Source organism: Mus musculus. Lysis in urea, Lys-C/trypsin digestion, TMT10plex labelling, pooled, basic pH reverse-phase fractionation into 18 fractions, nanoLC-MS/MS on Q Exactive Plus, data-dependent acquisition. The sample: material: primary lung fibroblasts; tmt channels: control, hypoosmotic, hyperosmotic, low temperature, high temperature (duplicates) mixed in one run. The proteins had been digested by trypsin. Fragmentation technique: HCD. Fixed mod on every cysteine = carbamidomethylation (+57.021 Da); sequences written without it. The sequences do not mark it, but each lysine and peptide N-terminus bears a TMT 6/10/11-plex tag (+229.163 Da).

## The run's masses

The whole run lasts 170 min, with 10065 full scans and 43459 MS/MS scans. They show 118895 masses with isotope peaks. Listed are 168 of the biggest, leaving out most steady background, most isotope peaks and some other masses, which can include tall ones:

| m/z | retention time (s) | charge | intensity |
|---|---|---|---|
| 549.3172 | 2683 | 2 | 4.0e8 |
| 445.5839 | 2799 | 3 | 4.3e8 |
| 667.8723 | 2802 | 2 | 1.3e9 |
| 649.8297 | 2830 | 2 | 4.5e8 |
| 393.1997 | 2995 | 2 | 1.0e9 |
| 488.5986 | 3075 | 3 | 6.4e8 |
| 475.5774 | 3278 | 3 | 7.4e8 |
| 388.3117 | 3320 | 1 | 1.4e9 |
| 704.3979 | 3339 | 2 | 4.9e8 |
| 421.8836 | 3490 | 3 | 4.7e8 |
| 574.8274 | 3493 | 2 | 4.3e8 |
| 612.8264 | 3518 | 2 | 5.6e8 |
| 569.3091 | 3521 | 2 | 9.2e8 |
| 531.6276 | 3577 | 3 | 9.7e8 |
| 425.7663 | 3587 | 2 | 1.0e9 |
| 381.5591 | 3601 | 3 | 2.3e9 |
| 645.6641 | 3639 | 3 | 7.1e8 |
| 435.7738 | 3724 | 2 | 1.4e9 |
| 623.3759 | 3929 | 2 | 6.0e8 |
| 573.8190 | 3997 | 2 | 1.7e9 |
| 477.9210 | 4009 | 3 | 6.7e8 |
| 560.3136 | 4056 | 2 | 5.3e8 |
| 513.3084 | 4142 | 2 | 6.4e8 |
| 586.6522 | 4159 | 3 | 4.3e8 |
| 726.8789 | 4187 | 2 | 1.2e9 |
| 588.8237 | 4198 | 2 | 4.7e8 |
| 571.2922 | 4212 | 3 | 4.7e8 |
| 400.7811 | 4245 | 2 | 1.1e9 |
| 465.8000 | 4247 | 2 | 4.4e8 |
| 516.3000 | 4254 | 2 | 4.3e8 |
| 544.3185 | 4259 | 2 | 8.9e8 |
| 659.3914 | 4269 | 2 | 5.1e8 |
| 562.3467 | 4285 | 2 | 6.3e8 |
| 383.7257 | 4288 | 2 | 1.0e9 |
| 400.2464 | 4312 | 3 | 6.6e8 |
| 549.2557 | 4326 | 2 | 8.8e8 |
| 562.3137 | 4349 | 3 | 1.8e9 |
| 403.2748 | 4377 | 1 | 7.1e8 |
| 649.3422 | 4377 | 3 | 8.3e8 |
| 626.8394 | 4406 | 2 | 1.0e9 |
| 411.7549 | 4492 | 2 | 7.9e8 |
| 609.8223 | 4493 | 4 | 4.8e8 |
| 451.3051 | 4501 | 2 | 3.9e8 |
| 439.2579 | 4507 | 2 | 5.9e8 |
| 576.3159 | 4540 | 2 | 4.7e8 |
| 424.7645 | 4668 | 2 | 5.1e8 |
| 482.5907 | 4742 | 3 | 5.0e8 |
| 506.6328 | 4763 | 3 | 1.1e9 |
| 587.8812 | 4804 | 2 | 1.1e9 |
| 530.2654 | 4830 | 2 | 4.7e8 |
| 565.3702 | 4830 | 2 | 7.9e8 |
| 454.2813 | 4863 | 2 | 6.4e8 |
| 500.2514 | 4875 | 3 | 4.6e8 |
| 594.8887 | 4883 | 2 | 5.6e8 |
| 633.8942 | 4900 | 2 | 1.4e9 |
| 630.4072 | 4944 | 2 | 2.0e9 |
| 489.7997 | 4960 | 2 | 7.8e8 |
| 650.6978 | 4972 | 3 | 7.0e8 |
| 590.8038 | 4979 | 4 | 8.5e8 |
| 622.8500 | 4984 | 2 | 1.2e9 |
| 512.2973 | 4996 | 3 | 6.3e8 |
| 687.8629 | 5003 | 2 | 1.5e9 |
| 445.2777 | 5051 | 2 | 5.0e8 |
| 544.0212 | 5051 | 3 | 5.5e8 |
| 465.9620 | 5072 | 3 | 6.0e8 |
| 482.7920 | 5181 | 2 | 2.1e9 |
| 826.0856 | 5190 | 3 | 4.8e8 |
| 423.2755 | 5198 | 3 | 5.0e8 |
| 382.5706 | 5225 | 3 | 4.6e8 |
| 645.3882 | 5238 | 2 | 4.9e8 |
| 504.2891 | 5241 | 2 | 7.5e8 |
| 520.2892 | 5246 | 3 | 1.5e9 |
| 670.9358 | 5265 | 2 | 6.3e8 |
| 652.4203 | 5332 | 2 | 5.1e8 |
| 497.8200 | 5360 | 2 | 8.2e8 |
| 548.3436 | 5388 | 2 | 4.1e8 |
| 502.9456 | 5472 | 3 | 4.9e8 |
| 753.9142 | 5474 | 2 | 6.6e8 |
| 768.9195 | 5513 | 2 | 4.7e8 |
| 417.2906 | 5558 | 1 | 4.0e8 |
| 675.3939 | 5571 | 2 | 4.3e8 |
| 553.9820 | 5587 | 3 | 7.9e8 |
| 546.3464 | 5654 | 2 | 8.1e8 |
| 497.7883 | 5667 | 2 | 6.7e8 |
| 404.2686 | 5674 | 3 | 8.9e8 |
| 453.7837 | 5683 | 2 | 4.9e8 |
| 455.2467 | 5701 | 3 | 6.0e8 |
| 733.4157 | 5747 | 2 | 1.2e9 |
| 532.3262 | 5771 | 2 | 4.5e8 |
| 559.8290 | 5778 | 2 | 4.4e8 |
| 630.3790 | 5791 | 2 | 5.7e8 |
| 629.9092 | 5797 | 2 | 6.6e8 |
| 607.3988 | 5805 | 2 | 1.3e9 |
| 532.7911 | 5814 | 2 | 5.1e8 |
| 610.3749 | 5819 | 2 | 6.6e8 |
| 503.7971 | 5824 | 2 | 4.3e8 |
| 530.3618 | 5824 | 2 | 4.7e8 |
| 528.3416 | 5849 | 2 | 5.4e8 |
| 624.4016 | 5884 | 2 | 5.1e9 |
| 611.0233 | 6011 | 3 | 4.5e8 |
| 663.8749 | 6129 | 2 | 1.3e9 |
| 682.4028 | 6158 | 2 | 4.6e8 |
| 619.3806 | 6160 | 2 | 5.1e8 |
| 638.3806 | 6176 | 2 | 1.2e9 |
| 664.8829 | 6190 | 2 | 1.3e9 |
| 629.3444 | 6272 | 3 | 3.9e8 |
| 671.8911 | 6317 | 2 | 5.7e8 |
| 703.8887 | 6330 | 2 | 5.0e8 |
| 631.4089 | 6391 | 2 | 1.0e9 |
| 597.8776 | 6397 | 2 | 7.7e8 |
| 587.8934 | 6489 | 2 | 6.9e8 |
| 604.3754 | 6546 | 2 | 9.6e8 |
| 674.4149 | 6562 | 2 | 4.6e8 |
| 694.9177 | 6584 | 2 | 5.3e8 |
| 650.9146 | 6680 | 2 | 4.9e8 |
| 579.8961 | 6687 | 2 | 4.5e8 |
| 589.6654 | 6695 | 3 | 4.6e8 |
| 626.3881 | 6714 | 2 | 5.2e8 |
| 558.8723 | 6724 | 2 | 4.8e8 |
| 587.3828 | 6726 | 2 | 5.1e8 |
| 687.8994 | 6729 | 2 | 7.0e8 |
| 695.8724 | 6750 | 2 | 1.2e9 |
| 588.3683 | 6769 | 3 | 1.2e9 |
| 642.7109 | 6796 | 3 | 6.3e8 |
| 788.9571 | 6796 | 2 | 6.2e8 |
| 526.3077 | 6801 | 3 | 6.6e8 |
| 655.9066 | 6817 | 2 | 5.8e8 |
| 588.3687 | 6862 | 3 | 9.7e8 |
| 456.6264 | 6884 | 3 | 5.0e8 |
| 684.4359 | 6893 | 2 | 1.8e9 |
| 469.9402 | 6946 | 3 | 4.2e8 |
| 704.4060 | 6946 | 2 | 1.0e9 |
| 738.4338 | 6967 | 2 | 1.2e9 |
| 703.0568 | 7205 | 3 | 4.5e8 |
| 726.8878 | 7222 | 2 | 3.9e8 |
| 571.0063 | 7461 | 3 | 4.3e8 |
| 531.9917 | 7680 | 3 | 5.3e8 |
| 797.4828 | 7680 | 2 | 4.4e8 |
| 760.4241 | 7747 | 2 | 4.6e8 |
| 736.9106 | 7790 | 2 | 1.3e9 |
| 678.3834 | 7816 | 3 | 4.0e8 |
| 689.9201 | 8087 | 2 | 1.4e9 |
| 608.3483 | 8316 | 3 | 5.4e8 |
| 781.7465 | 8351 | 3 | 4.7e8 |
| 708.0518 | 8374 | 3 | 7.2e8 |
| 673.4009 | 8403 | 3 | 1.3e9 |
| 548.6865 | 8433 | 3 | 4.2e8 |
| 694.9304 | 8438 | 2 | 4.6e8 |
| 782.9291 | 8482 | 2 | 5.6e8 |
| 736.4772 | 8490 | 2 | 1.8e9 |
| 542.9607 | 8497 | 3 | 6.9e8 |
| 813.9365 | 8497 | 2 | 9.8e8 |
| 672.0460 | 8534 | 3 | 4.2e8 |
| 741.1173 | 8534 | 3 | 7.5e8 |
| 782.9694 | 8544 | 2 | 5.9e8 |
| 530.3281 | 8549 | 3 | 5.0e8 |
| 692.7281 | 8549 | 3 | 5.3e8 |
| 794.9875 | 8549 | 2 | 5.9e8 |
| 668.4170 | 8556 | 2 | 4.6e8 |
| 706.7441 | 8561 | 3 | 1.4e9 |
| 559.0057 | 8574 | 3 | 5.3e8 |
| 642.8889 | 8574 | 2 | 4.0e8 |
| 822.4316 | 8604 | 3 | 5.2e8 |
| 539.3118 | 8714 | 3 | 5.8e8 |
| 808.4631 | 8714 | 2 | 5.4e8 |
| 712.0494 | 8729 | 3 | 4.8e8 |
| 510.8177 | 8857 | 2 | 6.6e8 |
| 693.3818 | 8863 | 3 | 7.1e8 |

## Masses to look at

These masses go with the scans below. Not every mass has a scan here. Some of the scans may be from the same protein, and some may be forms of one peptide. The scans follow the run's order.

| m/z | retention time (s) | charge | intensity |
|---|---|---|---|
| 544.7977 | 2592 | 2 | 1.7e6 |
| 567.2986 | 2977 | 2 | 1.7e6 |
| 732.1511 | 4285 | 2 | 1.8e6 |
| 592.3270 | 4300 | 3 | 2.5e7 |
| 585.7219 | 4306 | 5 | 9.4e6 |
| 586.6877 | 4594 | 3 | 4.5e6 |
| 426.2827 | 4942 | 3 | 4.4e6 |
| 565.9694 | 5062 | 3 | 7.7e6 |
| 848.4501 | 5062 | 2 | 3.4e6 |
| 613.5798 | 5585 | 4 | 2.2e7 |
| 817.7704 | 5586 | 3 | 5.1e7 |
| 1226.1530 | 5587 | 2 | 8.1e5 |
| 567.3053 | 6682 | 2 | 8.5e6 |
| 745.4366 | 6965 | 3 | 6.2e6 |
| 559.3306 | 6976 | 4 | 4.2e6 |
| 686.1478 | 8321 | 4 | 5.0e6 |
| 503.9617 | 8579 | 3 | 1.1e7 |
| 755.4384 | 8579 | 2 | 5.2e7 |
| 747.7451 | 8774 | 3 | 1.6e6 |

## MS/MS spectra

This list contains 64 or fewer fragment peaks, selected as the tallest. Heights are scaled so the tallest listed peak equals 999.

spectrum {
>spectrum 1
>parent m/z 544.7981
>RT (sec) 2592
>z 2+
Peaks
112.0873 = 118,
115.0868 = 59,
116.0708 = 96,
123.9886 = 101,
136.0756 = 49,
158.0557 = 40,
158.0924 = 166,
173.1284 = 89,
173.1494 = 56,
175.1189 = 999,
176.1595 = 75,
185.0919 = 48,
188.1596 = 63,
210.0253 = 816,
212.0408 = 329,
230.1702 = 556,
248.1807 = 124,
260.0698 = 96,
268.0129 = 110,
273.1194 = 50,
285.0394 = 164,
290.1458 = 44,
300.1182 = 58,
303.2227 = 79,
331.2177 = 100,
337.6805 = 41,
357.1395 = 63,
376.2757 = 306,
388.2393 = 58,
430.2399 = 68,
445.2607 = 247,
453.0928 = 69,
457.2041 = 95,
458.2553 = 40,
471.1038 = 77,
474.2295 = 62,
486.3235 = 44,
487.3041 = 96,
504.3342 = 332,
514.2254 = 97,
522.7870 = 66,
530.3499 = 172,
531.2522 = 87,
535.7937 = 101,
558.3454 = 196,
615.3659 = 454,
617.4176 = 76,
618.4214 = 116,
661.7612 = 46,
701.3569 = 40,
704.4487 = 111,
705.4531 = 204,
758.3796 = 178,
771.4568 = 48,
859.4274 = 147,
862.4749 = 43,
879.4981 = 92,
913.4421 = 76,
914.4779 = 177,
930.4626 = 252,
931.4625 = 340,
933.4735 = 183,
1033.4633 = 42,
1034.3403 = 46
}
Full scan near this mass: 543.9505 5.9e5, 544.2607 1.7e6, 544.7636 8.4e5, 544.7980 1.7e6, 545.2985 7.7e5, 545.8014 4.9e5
Peptide matches: {"TGGLGPSDR": 0.99}
Explained peaks: 175.1189 [y1], 230.1702 [tag ion], 615.3659 [b5], 445.2607 [b3], 558.3454 [b4], 758.3796 [y8], 914.4779 [b8], 530.3499 [a4], 158.0924 [y1-NH3], 112.0873 [Imm-R-NH3], 535.7937 [prec-H2O^2], 331.2177 [b1], 514.2254 [y5-NH3], 457.2041 [y4-NH3], 531.2522 [y5], 303.2227 [a1], 357.1395 [int. GPSD], 474.2295 [y4], 300.1182 [int. PSD], 388.2393 [b2], 273.1194 [y2-NH3], 290.1458 [y2], 701.3569 [y7]

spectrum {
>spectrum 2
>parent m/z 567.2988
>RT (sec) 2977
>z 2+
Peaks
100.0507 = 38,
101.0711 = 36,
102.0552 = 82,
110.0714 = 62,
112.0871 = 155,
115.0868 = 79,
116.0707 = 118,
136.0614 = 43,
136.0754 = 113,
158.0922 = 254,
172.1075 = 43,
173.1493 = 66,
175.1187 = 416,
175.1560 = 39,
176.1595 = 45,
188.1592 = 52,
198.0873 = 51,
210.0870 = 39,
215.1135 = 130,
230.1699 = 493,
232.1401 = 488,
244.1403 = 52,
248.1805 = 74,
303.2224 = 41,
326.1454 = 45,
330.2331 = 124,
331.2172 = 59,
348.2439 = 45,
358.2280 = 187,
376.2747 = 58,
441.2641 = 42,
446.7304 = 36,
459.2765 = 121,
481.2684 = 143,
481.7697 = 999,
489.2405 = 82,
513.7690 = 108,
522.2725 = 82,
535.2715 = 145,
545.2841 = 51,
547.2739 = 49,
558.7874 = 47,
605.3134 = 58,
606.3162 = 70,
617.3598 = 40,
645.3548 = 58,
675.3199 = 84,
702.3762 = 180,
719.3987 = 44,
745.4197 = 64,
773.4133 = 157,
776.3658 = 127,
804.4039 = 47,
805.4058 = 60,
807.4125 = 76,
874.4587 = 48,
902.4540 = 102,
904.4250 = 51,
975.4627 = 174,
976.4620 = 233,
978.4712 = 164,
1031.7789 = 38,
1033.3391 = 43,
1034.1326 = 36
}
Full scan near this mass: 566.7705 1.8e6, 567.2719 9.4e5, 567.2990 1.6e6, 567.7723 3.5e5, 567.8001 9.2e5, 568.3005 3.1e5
Peptide matches: {"QTWGAEGR": 0.99}
Explained peaks: 230.1699 [tag ion], 232.1401 [y2], 175.1187 [y1], 158.0922 [y1-NH3], 358.2280 [b1], 702.3762 [b4], 773.4133 [b5], 112.0871 [Imm-R-NH3], 215.1135 [y2-NH3], 776.3658 [y7], 330.2331 [a1], 459.2765 [b2], 902.4540 [b6], 675.3199 [y6], 489.2405 [y5], 102.0552 [Imm-E], 745.4197 [a5], 645.3548 [b3], 874.4587 [a6], 558.7874 [prec-NH3^2], 441.2641 [b2-H2O], 617.3598 [a3], 101.0711 [Imm-Q]

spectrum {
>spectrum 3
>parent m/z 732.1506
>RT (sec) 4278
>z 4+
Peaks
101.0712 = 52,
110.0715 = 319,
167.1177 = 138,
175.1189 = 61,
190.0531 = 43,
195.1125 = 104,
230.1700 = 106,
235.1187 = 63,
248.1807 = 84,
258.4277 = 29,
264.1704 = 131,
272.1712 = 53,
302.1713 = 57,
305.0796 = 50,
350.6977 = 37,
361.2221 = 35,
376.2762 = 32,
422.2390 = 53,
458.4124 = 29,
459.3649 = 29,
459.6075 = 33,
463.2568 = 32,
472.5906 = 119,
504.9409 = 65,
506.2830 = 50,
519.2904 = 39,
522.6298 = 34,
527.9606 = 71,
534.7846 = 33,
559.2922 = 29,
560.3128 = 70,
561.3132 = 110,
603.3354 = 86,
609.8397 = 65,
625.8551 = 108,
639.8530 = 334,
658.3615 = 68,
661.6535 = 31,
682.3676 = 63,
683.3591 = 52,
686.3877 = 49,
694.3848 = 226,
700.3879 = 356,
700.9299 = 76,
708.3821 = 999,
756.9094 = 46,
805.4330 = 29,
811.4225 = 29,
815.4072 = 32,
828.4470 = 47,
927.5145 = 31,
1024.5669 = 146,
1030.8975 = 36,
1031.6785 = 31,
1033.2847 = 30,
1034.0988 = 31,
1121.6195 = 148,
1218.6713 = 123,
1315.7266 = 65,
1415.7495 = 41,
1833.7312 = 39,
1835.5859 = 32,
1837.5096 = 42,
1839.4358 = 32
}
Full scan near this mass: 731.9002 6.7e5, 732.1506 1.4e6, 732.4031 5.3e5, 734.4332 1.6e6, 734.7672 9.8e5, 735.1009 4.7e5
Peptide matches: {"AEEQGAPRPLHPPPPPPVQPPPHPR isolated at M+1": 0.99}
Explained peaks: 708.3821 [b11^2], 700.3879 [y6], 639.8530 [b10^2], 110.0715 [Imm-H], 1121.6195 [y10], 1024.5669 [y9], 167.1177 [int. PP-CO], 1218.6713 [y11], 472.5906 [b11^3], 561.3132 [y10^2], 230.1700 [tag ion], 195.1125 [int. PP], 603.3354 [y5], 658.3615 [y12^2], 504.9409 [b12^3], 1315.7266 [y12], 609.8397 [y11^2], 235.1187 [int. HP], 175.1189 [y1], 302.1713 [y5^2], 422.2390 [int. PPVQ], 272.1712 [y2], 683.3591 [y6-NH3], 101.0712 [Imm-Q], 506.2830 [y4], 828.4470 [y7], 756.9094 [b12^2], 1415.7495 [b11], 519.2904 [int. PPPVQ], 350.6977 [y6^2], 534.7846 [b8^2], 815.4072 [b6], 927.5145 [y8], 559.2922 [b3], 811.4225 [y7-NH3], 805.4330 [b13^2]

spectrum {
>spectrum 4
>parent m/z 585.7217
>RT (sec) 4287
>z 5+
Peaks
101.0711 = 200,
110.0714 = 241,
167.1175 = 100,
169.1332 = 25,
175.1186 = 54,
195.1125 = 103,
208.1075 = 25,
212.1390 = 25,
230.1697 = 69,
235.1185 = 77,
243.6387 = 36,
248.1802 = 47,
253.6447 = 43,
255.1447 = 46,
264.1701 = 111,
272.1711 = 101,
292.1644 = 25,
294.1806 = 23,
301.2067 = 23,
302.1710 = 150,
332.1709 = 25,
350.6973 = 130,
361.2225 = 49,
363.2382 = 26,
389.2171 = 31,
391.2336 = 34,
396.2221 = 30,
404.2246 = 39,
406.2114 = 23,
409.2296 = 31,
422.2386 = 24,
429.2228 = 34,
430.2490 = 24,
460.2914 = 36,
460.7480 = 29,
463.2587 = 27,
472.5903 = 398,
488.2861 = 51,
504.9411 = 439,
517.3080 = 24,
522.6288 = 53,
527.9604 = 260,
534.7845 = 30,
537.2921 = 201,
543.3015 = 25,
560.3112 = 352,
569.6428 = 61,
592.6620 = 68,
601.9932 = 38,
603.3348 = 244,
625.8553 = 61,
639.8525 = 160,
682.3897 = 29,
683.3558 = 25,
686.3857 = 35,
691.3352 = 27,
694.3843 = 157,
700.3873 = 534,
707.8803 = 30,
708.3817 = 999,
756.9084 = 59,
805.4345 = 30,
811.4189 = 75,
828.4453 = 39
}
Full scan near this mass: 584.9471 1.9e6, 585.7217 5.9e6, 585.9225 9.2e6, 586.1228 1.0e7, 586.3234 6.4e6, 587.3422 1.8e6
Peptide matches: {"AEEQGAPRPLHPPPPPPVQPPPHPR": 0.99}
Explained peaks: 708.3817 [b11^2], 700.3873 [y6], 504.9411 [b12^3], 472.5903 [b11^3], 603.3348 [y5], 110.0714 [Imm-H], 537.2921 [b13^3], 101.0711 [Imm-Q], 639.8525 [b10^2], 302.1710 [y5^2], 350.6973 [y6^2], 195.1125 [int. PP], 272.1711 [y2], 167.1175 [int. PP-CO], 235.1185 [int. HP], 811.4189 [y7-NH3], 230.1697 [tag ion], 569.6428 [b14^3], 756.9084 [b12^2], 175.1186 [y1], 488.2861 [int. PPPPV], 255.1447 [y2-NH3], 253.6447 [y4^2], 828.4453 [y7], 601.9932 [b15^3], 391.2336 [int. PPPV], 429.2228 [int. HPPP], 409.2296 [y3], 389.2171 [int. PPPP], 805.4345 [b13^2], 534.7845 [b8^2], 683.3558 [y6-NH3], 332.1709 [int. HPP], 292.1644 [int. PPP], 422.2386 [int. PPVQ], 430.2490 [b2], 301.2067 [b1], 406.2114 [y7-NH3^2], 294.1806 [int. PPV]

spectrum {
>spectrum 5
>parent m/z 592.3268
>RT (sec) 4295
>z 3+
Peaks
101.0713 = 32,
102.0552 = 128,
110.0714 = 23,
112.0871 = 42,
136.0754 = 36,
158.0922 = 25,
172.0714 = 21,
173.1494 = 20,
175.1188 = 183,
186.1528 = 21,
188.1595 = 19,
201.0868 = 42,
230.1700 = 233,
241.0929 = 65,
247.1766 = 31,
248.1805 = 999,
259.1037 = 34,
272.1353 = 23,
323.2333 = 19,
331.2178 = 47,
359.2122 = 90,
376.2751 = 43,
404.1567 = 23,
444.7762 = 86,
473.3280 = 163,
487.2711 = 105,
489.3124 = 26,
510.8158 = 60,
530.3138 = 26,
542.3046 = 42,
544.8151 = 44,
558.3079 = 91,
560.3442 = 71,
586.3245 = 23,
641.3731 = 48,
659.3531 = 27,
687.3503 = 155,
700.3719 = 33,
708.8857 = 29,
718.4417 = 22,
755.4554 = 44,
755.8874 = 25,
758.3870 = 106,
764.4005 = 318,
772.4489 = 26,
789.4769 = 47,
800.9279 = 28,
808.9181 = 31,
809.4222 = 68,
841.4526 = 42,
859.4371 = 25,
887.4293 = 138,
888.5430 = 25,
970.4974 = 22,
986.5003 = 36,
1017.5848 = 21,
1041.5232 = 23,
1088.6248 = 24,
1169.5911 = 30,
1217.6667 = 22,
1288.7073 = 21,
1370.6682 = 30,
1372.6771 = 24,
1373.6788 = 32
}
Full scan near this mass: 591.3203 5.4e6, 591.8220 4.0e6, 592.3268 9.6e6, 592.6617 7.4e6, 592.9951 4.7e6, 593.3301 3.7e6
Peptide matches: {"EAEQAERAKER": 0.85}
Explained peaks: 230.1700 [tag ion], 175.1188 [y1], 687.3503 [b4], 887.4293 [b6], 102.0552 [Imm-E], 758.3870 [b5], 359.2122 [b1], 444.7762 [y5^2], 331.2178 [y3^2], 544.8151 [y7^2], 112.0871 [Imm-R-NH3], 700.3719 [y10-NH3^2], 101.0713 [Imm-Q], 708.8857 [y10^2], 800.9279 [b10^2], 659.3531 [a4], 888.5430 [y5], 158.0922 [y1-NH3], 1088.6248 [y7], 586.3245 [prec-H2O^3], 1017.5848 [y6]

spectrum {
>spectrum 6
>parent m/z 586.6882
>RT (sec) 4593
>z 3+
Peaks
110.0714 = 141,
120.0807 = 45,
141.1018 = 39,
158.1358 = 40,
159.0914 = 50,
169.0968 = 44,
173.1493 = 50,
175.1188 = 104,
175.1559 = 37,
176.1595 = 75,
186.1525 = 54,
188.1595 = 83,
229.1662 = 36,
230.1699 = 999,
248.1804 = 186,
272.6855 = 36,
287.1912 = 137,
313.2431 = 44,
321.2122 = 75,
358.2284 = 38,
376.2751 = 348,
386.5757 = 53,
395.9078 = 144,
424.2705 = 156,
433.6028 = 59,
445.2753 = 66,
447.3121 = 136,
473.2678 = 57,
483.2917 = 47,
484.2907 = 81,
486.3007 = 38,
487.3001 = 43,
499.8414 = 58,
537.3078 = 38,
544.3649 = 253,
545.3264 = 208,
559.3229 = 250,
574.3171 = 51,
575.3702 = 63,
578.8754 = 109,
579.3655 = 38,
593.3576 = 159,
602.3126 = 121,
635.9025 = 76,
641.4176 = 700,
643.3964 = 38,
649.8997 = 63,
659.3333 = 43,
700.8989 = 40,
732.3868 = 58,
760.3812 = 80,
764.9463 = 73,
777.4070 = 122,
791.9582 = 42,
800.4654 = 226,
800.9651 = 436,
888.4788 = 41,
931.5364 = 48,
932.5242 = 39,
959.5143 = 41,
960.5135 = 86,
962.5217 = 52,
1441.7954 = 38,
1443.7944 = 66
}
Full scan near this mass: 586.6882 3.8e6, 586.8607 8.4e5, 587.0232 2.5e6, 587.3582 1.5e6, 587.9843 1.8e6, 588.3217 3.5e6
Peptide matches: {"GWEGTKPPAK": 0.99}
Explained peaks: 230.1699 [tag ion], 641.4176 [y4], 376.2751 [y1], 544.3649 [y3], 559.3229 [b6^2], 287.1912 [b1], 447.3121 [y2], 602.3126 [b3], 578.8754 [y7^2], 760.3812 [b5], 321.2122 [y4^2], 445.2753 [a2], 732.3868 [a5], 499.8414 [y5^2], 473.2678 [b2], 574.3171 [a3], 159.0914 [Imm-W], 659.3333 [b4], 643.3964 [y8^2], 272.6855 [y3^2]

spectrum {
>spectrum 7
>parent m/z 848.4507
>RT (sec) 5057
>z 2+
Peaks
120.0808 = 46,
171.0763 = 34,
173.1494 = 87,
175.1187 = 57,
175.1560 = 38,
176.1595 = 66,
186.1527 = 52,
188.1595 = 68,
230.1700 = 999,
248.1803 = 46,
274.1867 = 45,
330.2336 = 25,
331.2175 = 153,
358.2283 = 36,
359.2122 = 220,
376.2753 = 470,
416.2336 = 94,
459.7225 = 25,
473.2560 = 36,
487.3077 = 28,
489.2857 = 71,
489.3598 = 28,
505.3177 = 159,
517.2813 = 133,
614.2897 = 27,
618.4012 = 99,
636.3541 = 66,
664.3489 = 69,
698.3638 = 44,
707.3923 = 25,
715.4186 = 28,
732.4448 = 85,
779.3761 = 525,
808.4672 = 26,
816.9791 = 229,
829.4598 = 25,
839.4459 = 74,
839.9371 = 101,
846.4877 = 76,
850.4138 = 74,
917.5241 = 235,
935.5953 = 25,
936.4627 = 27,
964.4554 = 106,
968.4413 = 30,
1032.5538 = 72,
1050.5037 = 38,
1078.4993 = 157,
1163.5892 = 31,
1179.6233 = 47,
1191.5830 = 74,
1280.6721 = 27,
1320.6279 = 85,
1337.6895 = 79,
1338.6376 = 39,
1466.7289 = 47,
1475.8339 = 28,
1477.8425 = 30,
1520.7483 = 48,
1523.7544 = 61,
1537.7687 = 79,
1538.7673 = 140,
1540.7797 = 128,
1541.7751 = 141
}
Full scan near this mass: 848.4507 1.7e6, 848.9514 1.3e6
Peptide matches: {"EGTFDANNLEK": 0.99}
Explained peaks: 230.1700 [tag ion], 779.3761 [b5], 376.2753 [y1], 917.5241 [y6], 359.2122 [b1], 505.3177 [y2], 1078.4993 [b8], 331.2175 [a1], 517.2813 [b3], 964.4554 [b7], 839.9371 [prec-NH3^2], 618.4012 [y3], 416.2336 [b2], 732.4448 [y4], 1320.6279 [b10], 1337.6895 [y10], 846.4877 [y5], 850.4138 [b6], 1191.5830 [b9], 839.4459 [prec-H2O^2], 1032.5538 [y7], 489.2857 [a3], 664.3489 [b4], 636.3541 [a4], 1179.6233 [y8], 120.0808 [Imm-F], 1050.5037 [a8], 1163.5892 [a9], 715.4186 [y4-NH3], 487.3077 [y2-H2O], 1280.6721 [y9], 936.4627 [a7], 829.4598 [y5-NH3]

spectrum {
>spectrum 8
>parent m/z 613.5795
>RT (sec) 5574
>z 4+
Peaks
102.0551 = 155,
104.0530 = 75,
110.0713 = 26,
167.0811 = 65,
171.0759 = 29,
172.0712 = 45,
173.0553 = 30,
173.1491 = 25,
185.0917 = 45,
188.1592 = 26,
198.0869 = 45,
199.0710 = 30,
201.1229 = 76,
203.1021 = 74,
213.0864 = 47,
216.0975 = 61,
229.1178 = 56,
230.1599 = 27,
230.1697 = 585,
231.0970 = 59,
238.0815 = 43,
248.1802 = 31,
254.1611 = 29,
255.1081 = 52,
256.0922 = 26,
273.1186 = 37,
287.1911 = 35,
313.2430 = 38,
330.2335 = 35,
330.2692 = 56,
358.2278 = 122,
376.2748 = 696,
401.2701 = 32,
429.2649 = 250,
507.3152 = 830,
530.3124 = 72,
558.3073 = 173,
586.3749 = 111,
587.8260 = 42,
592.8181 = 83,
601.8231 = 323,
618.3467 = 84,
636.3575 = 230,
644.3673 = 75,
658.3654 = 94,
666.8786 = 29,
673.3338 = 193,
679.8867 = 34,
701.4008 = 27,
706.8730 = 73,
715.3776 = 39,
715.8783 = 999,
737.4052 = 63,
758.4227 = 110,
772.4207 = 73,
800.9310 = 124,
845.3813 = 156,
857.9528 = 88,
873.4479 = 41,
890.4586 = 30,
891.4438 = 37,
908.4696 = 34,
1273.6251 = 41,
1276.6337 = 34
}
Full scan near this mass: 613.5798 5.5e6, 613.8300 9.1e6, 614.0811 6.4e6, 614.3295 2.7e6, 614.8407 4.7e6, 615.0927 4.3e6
Peptide matches: {"GAAEDGDKLDIGNTEMK": 0.99}
Explained peaks: 715.8783 [b10^2], 507.3152 [y2], 376.2748 [y1], 230.1697 [tag ion], 601.8231 [b8^2], 429.2649 [b3], 636.3575 [y3], 673.3338 [b5], 558.3073 [b4], 845.3813 [b7], 102.0551 [Imm-E], 800.9310 [b12^2], 358.2278 [b2], 586.3749 [int. DKL], 658.3654 [b9^2], 857.9528 [b13^2], 618.3467 [y3-H2O], 592.8181 [b8-H2O^2], 201.1229 [int. LD-CO], 104.0530 [Imm-M], 203.1021 [int. TE-CO], 772.4207 [b11^2], 706.8730 [b10-H2O^2], 530.3124 [a4], 737.4052 [y4], 216.0975 [int. NT], 231.0970 [int. TE], 229.1178 [int. LD], 255.1081 [int. GNT-H2O], 213.0864 [int. TE-H2O], 172.0712 [int. GN], 198.0869 [int. NT-H2O], 891.4438 [y6-NH3], 273.1186 [int. GNT], 330.2335 [a2], 287.1911 [b1], 908.4696 [y6], 401.2701 [a3], 890.4586 [y6-H2O], 173.0553 [int. DG], 254.1611 [y2^2], 701.4008 [int. DKLD]

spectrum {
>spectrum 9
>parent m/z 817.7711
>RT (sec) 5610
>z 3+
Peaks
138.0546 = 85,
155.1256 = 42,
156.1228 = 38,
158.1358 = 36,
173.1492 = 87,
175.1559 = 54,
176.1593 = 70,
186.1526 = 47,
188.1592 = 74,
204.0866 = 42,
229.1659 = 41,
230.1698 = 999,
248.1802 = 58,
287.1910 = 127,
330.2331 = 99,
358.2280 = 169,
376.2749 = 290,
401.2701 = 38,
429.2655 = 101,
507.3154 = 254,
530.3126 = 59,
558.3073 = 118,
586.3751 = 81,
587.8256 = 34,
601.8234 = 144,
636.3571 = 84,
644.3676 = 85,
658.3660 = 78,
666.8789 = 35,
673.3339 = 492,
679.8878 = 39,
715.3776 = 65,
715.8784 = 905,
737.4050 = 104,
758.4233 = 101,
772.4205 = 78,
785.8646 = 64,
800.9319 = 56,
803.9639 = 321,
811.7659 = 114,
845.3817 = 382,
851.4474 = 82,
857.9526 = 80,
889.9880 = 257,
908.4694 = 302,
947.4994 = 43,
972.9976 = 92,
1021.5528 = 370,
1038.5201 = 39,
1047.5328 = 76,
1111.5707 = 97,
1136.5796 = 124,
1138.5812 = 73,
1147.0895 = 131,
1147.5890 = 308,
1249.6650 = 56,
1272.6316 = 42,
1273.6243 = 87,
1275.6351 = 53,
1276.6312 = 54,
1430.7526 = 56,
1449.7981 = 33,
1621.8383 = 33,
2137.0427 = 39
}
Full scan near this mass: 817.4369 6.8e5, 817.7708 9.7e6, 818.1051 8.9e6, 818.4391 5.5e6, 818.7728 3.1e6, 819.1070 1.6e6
Same neutral mass as scan 8, at another charge. Shared peaks include scan 8's b11^2, b12^2, b13^2, y1, y2, y3, y4 and y6.
Peptide matches: {"GAAEDGDKLDIGNTEMK": 0.99}
Explained peaks: 230.1698 [tag ion], 715.8784 [b10^2], 673.3339 [b5], 845.3817 [b7], 1021.5528 [y7], 803.9639 [y10^2], 908.4694 [y6], 376.2749 [y1], 889.9880 [y12^2], 507.3154 [y2], 358.2280 [b2], 601.8234 [b8^2], 287.1910 [b1], 1136.5796 [y8], 558.3073 [b4], 811.7659 [prec-H2O^3], 737.4050 [y4], 429.2655 [b3], 330.2331 [a2], 972.9976 [b15^2], 636.3571 [y3], 851.4474 [y5], 586.3751 [int. DKL], 857.9526 [b13^2], 658.3660 [b9^2], 772.4205 [b11^2], 1047.5328 [y15^2], 530.3126 [a4], 800.9319 [b12^2], 1249.6650 [y9], 1430.7526 [b10], 947.4994 [y13^2], 1038.5201 [b16^2], 401.2701 [a3]

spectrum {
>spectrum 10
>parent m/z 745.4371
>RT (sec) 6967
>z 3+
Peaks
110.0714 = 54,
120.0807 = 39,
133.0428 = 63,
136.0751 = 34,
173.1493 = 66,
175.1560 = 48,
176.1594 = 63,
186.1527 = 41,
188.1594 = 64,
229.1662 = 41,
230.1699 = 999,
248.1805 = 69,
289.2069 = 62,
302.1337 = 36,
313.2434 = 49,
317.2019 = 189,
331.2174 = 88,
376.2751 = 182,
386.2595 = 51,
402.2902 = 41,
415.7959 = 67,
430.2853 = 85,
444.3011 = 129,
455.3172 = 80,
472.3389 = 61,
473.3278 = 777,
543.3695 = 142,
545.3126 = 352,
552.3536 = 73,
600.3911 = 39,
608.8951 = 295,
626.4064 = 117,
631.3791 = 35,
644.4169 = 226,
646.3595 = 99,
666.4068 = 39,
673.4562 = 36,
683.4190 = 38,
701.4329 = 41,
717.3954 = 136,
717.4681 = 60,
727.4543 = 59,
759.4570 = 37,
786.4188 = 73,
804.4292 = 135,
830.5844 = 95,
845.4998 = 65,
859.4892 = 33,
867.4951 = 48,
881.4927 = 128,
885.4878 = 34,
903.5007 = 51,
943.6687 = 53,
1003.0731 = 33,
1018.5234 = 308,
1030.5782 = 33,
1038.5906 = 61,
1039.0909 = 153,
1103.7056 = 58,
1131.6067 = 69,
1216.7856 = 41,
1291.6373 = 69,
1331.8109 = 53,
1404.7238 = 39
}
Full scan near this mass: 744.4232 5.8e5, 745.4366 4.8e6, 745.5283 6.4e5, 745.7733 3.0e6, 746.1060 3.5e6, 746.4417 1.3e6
Peptide matches: {"SLDTASVDLCIKPK": 0.99}
Explained peaks: 230.1699 [tag ion], 473.3278 [y2], 545.3126 [b3], 1018.5234 [b8], 608.8951 [y6^2], 317.2019 [b1], 376.2751 [y1], 717.3954 [b5], 804.4292 [b6], 881.4927 [b12^2], 646.3595 [b4], 830.5844 [y3], 430.2853 [b2], 455.3172 [y2-H2O], 552.3536 [y5^2], 786.4188 [b6-H2O], 1291.6373 [b10], 1131.6067 [b9], 415.7959 [y3^2], 845.4998 [y11^2], 133.0428 [Imm-C(cam)], 289.2069 [a1], 472.3389 [y4^2], 1103.7056 [y5], 1331.8109 [y7], 943.6687 [y4], 903.5007 [b7], 1216.7856 [y6], 402.2902 [a2], 1404.7238 [b11], 666.4068 [y7^2], 759.4570 [y9^2], 302.1337 [int. SVD], 631.3791 [int. CIK], 885.4878 [b7-H2O]

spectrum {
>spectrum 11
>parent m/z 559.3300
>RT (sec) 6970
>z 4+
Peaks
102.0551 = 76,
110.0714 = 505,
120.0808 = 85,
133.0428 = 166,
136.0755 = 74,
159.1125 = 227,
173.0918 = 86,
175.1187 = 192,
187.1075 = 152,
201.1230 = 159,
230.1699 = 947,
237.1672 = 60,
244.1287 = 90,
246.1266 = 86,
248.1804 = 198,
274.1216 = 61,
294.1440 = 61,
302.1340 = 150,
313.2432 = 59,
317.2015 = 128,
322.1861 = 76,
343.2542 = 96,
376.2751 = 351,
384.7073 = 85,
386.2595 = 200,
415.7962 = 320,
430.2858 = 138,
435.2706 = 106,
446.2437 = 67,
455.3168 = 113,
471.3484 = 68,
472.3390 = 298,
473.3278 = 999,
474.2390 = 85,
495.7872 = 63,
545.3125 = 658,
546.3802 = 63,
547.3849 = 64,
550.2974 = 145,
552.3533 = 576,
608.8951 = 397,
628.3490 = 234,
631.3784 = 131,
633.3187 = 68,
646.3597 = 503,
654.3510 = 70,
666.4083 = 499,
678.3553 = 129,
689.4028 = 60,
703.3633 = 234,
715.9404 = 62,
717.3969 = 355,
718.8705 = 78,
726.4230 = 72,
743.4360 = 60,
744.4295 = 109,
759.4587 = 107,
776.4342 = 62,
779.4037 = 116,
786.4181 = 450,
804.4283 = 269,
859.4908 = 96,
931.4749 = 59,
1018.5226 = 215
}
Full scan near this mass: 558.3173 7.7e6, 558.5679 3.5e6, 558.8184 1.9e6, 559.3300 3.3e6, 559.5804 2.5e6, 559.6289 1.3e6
The same neutral mass as scan 10, in a different charge state and at about the same time. Shared peaks include that scan's y1, y2, y3^2, y4^2, y5^2, y6^2, y7^2 and y9^2.
Peptide matches: {"SLDTASVDLCIKPK": 0.99}
Explained peaks: 473.3278 [y2], 230.1699 [tag ion], 545.3125 [b3], 552.3533 [y5^2], 646.3597 [b4], 666.4083 [y7^2], 786.4181 [b6-H2O], 608.8951 [y6^2], 717.3969 [b5], 376.2751 [y1], 415.7962 [y3^2], 472.3390 [y4^2], 804.4283 [b6], 628.3490 [b4-H2O], 159.1125 [int. SV-CO], 1018.5226 [b8], 133.0428 [Imm-C(cam)], 187.1075 [int. SV], 302.1340 [int. SVD], 430.2858 [b2], 631.3784 [int. CIK], 317.2015 [b1], 455.3168 [y2-H2O], 759.4587 [y9^2], 246.1266 [int. LC-CO], 173.0918 [int. TA], 471.3484 [int. IK], 776.4342 [a6], 715.9404 [y8^2], 274.1216 [int. LC], 689.4028 [a5], 237.1672 [y2^2]

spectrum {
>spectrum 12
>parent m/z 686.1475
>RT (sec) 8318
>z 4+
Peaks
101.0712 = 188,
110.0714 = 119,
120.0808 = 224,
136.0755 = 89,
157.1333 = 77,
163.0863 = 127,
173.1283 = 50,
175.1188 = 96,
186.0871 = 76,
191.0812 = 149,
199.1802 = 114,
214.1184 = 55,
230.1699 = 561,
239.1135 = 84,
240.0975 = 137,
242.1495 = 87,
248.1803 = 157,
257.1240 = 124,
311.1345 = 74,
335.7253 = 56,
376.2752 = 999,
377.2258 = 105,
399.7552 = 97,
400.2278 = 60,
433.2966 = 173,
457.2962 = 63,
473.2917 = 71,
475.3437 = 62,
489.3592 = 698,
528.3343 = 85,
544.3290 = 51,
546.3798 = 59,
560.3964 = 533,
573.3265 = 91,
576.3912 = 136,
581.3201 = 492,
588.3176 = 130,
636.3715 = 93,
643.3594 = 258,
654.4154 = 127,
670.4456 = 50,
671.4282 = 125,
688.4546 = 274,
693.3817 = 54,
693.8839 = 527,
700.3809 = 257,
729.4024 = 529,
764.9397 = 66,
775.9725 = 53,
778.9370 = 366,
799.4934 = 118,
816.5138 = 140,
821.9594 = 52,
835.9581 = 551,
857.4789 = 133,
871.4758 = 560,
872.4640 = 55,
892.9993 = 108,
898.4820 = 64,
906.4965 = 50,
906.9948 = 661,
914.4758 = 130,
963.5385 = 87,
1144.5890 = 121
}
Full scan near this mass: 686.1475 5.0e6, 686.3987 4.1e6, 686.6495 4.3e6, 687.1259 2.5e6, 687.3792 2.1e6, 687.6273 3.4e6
Peptide matches: {"GLGADGVDKDAVNAAIQQAIK": 0.99}
Explained peaks: 376.2752 [y1], 489.3592 [y2], 906.9948 [b15^2], 230.1699 [tag ion], 871.4758 [b14^2], 835.9581 [b13^2], 560.3964 [y3], 729.4024 [b11^2], 693.8839 [b10^2], 778.9370 [b12^2], 688.4546 [y4], 643.3594 [b5], 700.3809 [b6], 101.0712 [Imm-Q], 816.5138 [y5], 588.3176 [int. DKD], 914.4758 [b8], 671.4282 [y4-NH3], 257.1240 [int. QQ], 799.4934 [y5-NH3], 636.3715 [b9^2], 963.5385 [b16^2], 242.1495 [int. IQ], 528.3343 [b4], 186.0871 [int. NA], 473.2917 [int. DK], 898.4820 [b15-NH3^2], 457.2962 [b3], 214.1184 [int. VN], 544.3290 [int. KDA], 670.4456 [y4-H2O]

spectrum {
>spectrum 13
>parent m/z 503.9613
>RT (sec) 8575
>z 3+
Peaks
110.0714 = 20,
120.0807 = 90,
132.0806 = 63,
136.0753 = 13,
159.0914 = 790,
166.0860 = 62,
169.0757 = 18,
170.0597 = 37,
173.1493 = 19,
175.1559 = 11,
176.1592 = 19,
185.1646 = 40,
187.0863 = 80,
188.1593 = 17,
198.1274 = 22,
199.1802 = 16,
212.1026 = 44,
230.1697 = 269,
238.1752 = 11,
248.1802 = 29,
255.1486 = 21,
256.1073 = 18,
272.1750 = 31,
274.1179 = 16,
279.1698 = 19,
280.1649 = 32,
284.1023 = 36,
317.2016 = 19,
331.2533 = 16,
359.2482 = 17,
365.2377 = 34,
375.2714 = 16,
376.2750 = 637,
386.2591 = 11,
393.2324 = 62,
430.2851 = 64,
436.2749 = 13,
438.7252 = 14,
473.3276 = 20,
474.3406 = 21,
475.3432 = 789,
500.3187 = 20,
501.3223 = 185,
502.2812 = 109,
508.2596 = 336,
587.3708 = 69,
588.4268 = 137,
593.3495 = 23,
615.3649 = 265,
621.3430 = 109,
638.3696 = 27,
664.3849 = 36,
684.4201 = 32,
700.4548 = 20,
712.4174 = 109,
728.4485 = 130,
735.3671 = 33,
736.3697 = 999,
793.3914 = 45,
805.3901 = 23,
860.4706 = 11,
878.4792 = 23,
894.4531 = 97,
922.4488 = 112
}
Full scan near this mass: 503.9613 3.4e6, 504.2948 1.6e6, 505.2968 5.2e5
Peptide matches: {"YDLDWLVK": 0.99}
Explained peaks: 736.3697 [b4], 159.0914 [Imm-W], 475.3432 [y2], 376.2750 [y1], 508.2596 [b2], 230.1697 [tag ion], 588.4268 [y3], 922.4488 [b5], 621.3430 [b3], 894.4531 [a5], 393.2324 [b1], 365.2377 [a1], 593.3495 [a3], 359.2482 [y1-NH3], 136.0753 [Imm-Y], 238.1752 [y2^2]

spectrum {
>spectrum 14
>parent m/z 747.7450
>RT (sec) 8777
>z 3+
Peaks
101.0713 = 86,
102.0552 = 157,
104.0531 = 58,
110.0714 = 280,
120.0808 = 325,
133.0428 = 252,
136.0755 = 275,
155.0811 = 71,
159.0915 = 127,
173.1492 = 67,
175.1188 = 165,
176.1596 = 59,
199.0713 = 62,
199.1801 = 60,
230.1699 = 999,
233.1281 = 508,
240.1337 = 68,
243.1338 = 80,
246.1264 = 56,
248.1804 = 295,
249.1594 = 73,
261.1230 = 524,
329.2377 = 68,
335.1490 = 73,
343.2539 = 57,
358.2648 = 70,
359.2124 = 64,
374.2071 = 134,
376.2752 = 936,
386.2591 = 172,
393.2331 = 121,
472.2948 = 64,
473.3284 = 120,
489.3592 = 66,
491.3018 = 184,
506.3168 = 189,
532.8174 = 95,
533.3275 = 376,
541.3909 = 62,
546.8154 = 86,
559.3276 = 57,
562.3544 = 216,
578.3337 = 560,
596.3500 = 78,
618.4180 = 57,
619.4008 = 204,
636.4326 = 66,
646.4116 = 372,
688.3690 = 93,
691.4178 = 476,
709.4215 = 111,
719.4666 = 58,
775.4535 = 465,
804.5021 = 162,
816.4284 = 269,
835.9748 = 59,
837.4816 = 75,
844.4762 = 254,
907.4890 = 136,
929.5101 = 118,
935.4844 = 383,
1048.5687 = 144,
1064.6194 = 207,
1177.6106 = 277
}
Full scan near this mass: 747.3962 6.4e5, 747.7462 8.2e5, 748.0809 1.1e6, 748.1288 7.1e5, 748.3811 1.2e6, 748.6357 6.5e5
Peptide matches: {"GVFLECLEPYILSDK": 0.99}
Explained peaks: 230.1699 [tag ion], 376.2752 [y1], 578.3337 [y3], 261.1230 [int. PY], 233.1281 [int. PY-CO], 691.4178 [y4], 775.4535 [b5], 935.4844 [b6], 533.3275 [b3], 646.4116 [b4], 120.0808 [Imm-F], 1177.6106 [b8], 136.0755 [Imm-Y], 133.0428 [Imm-C(cam)], 1064.6194 [y7], 491.3018 [y2], 386.2591 [b2], 804.5021 [y5], 102.0552 [Imm-E], 1048.5687 [b7], 907.4890 [a6], 374.2071 [int. PYI], 532.8174 [y7^2], 243.1338 [int. LE], 358.2648 [a2], 618.4180 [a4]

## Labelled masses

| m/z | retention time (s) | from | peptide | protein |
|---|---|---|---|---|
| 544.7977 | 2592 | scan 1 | TGGLGPSDR | Bcar1 |
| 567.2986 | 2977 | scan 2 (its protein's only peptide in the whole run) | QTWGAEGR | B3gnt9 (rests on one peptide) |
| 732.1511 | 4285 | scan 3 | AEEQGAPRPLHPPPPPPVQPPPHPR isolated at M+1 | Acin1 |
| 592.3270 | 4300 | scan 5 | EAEQAERAKER | Acin1 |
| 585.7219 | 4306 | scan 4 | AEEQGAPRPLHPPPPPPVQPPPHPR | Acin1 |
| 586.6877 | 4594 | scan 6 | GWEGTKPPAK | Bcar1 |
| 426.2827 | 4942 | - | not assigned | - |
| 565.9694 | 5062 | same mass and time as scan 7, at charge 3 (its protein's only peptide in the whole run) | EGTFDANNLEK | Mrpl41 (rests on one peptide) |
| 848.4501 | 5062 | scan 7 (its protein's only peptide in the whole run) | EGTFDANNLEK | Mrpl41 (rests on one peptide) |
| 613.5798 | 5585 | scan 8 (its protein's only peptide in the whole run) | GAAEDGDKLDIGNTEMK | Bcap31 (rests on one peptide) |
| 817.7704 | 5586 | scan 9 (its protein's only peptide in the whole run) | GAAEDGDKLDIGNTEMK | Bcap31 (rests on one peptide) |
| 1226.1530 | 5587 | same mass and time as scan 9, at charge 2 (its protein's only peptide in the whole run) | GAAEDGDKLDIGNTEMK | Bcap31 (rests on one peptide) |
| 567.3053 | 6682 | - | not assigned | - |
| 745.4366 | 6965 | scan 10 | SLDTASVDLCIKPK | Tmlhe |
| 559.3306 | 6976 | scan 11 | SLDTASVDLCIKPK | Tmlhe |
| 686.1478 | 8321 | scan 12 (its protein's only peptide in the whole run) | GLGADGVDKDAVNAAIQQAIK | Znf622 (rests on one peptide) |
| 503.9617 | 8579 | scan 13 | YDLDWLVK | Tmlhe |
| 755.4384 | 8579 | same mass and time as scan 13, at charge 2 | YDLDWLVK | Tmlhe |
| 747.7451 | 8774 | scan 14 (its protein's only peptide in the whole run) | GVFLECLEPYILSDK | Vps8 (rests on one peptide) |

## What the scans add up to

- Scans 1 and 6: 2 peptides of Breast cancer anti-estrogen resistance protein 1 (Bcar1, Q61140). These scans cover residues 206-215 and 737-745 of its 874 residues.
- Scans 3, 4 and 5: 2 peptides of Apoptotic chromatin condensation inducer in the nucleus (Acin1, Q9JIX8). These scans cover residues 1107-1131 and 1237-1247 of its 1338 residues.
- Scans 10, 11 and 13: 2 peptides of Trimethyllysine dioxygenase, mitochondrial (Tmlhe, Q91ZE0). These scans cover residues 94-107 and 128-135 of its 421 residues.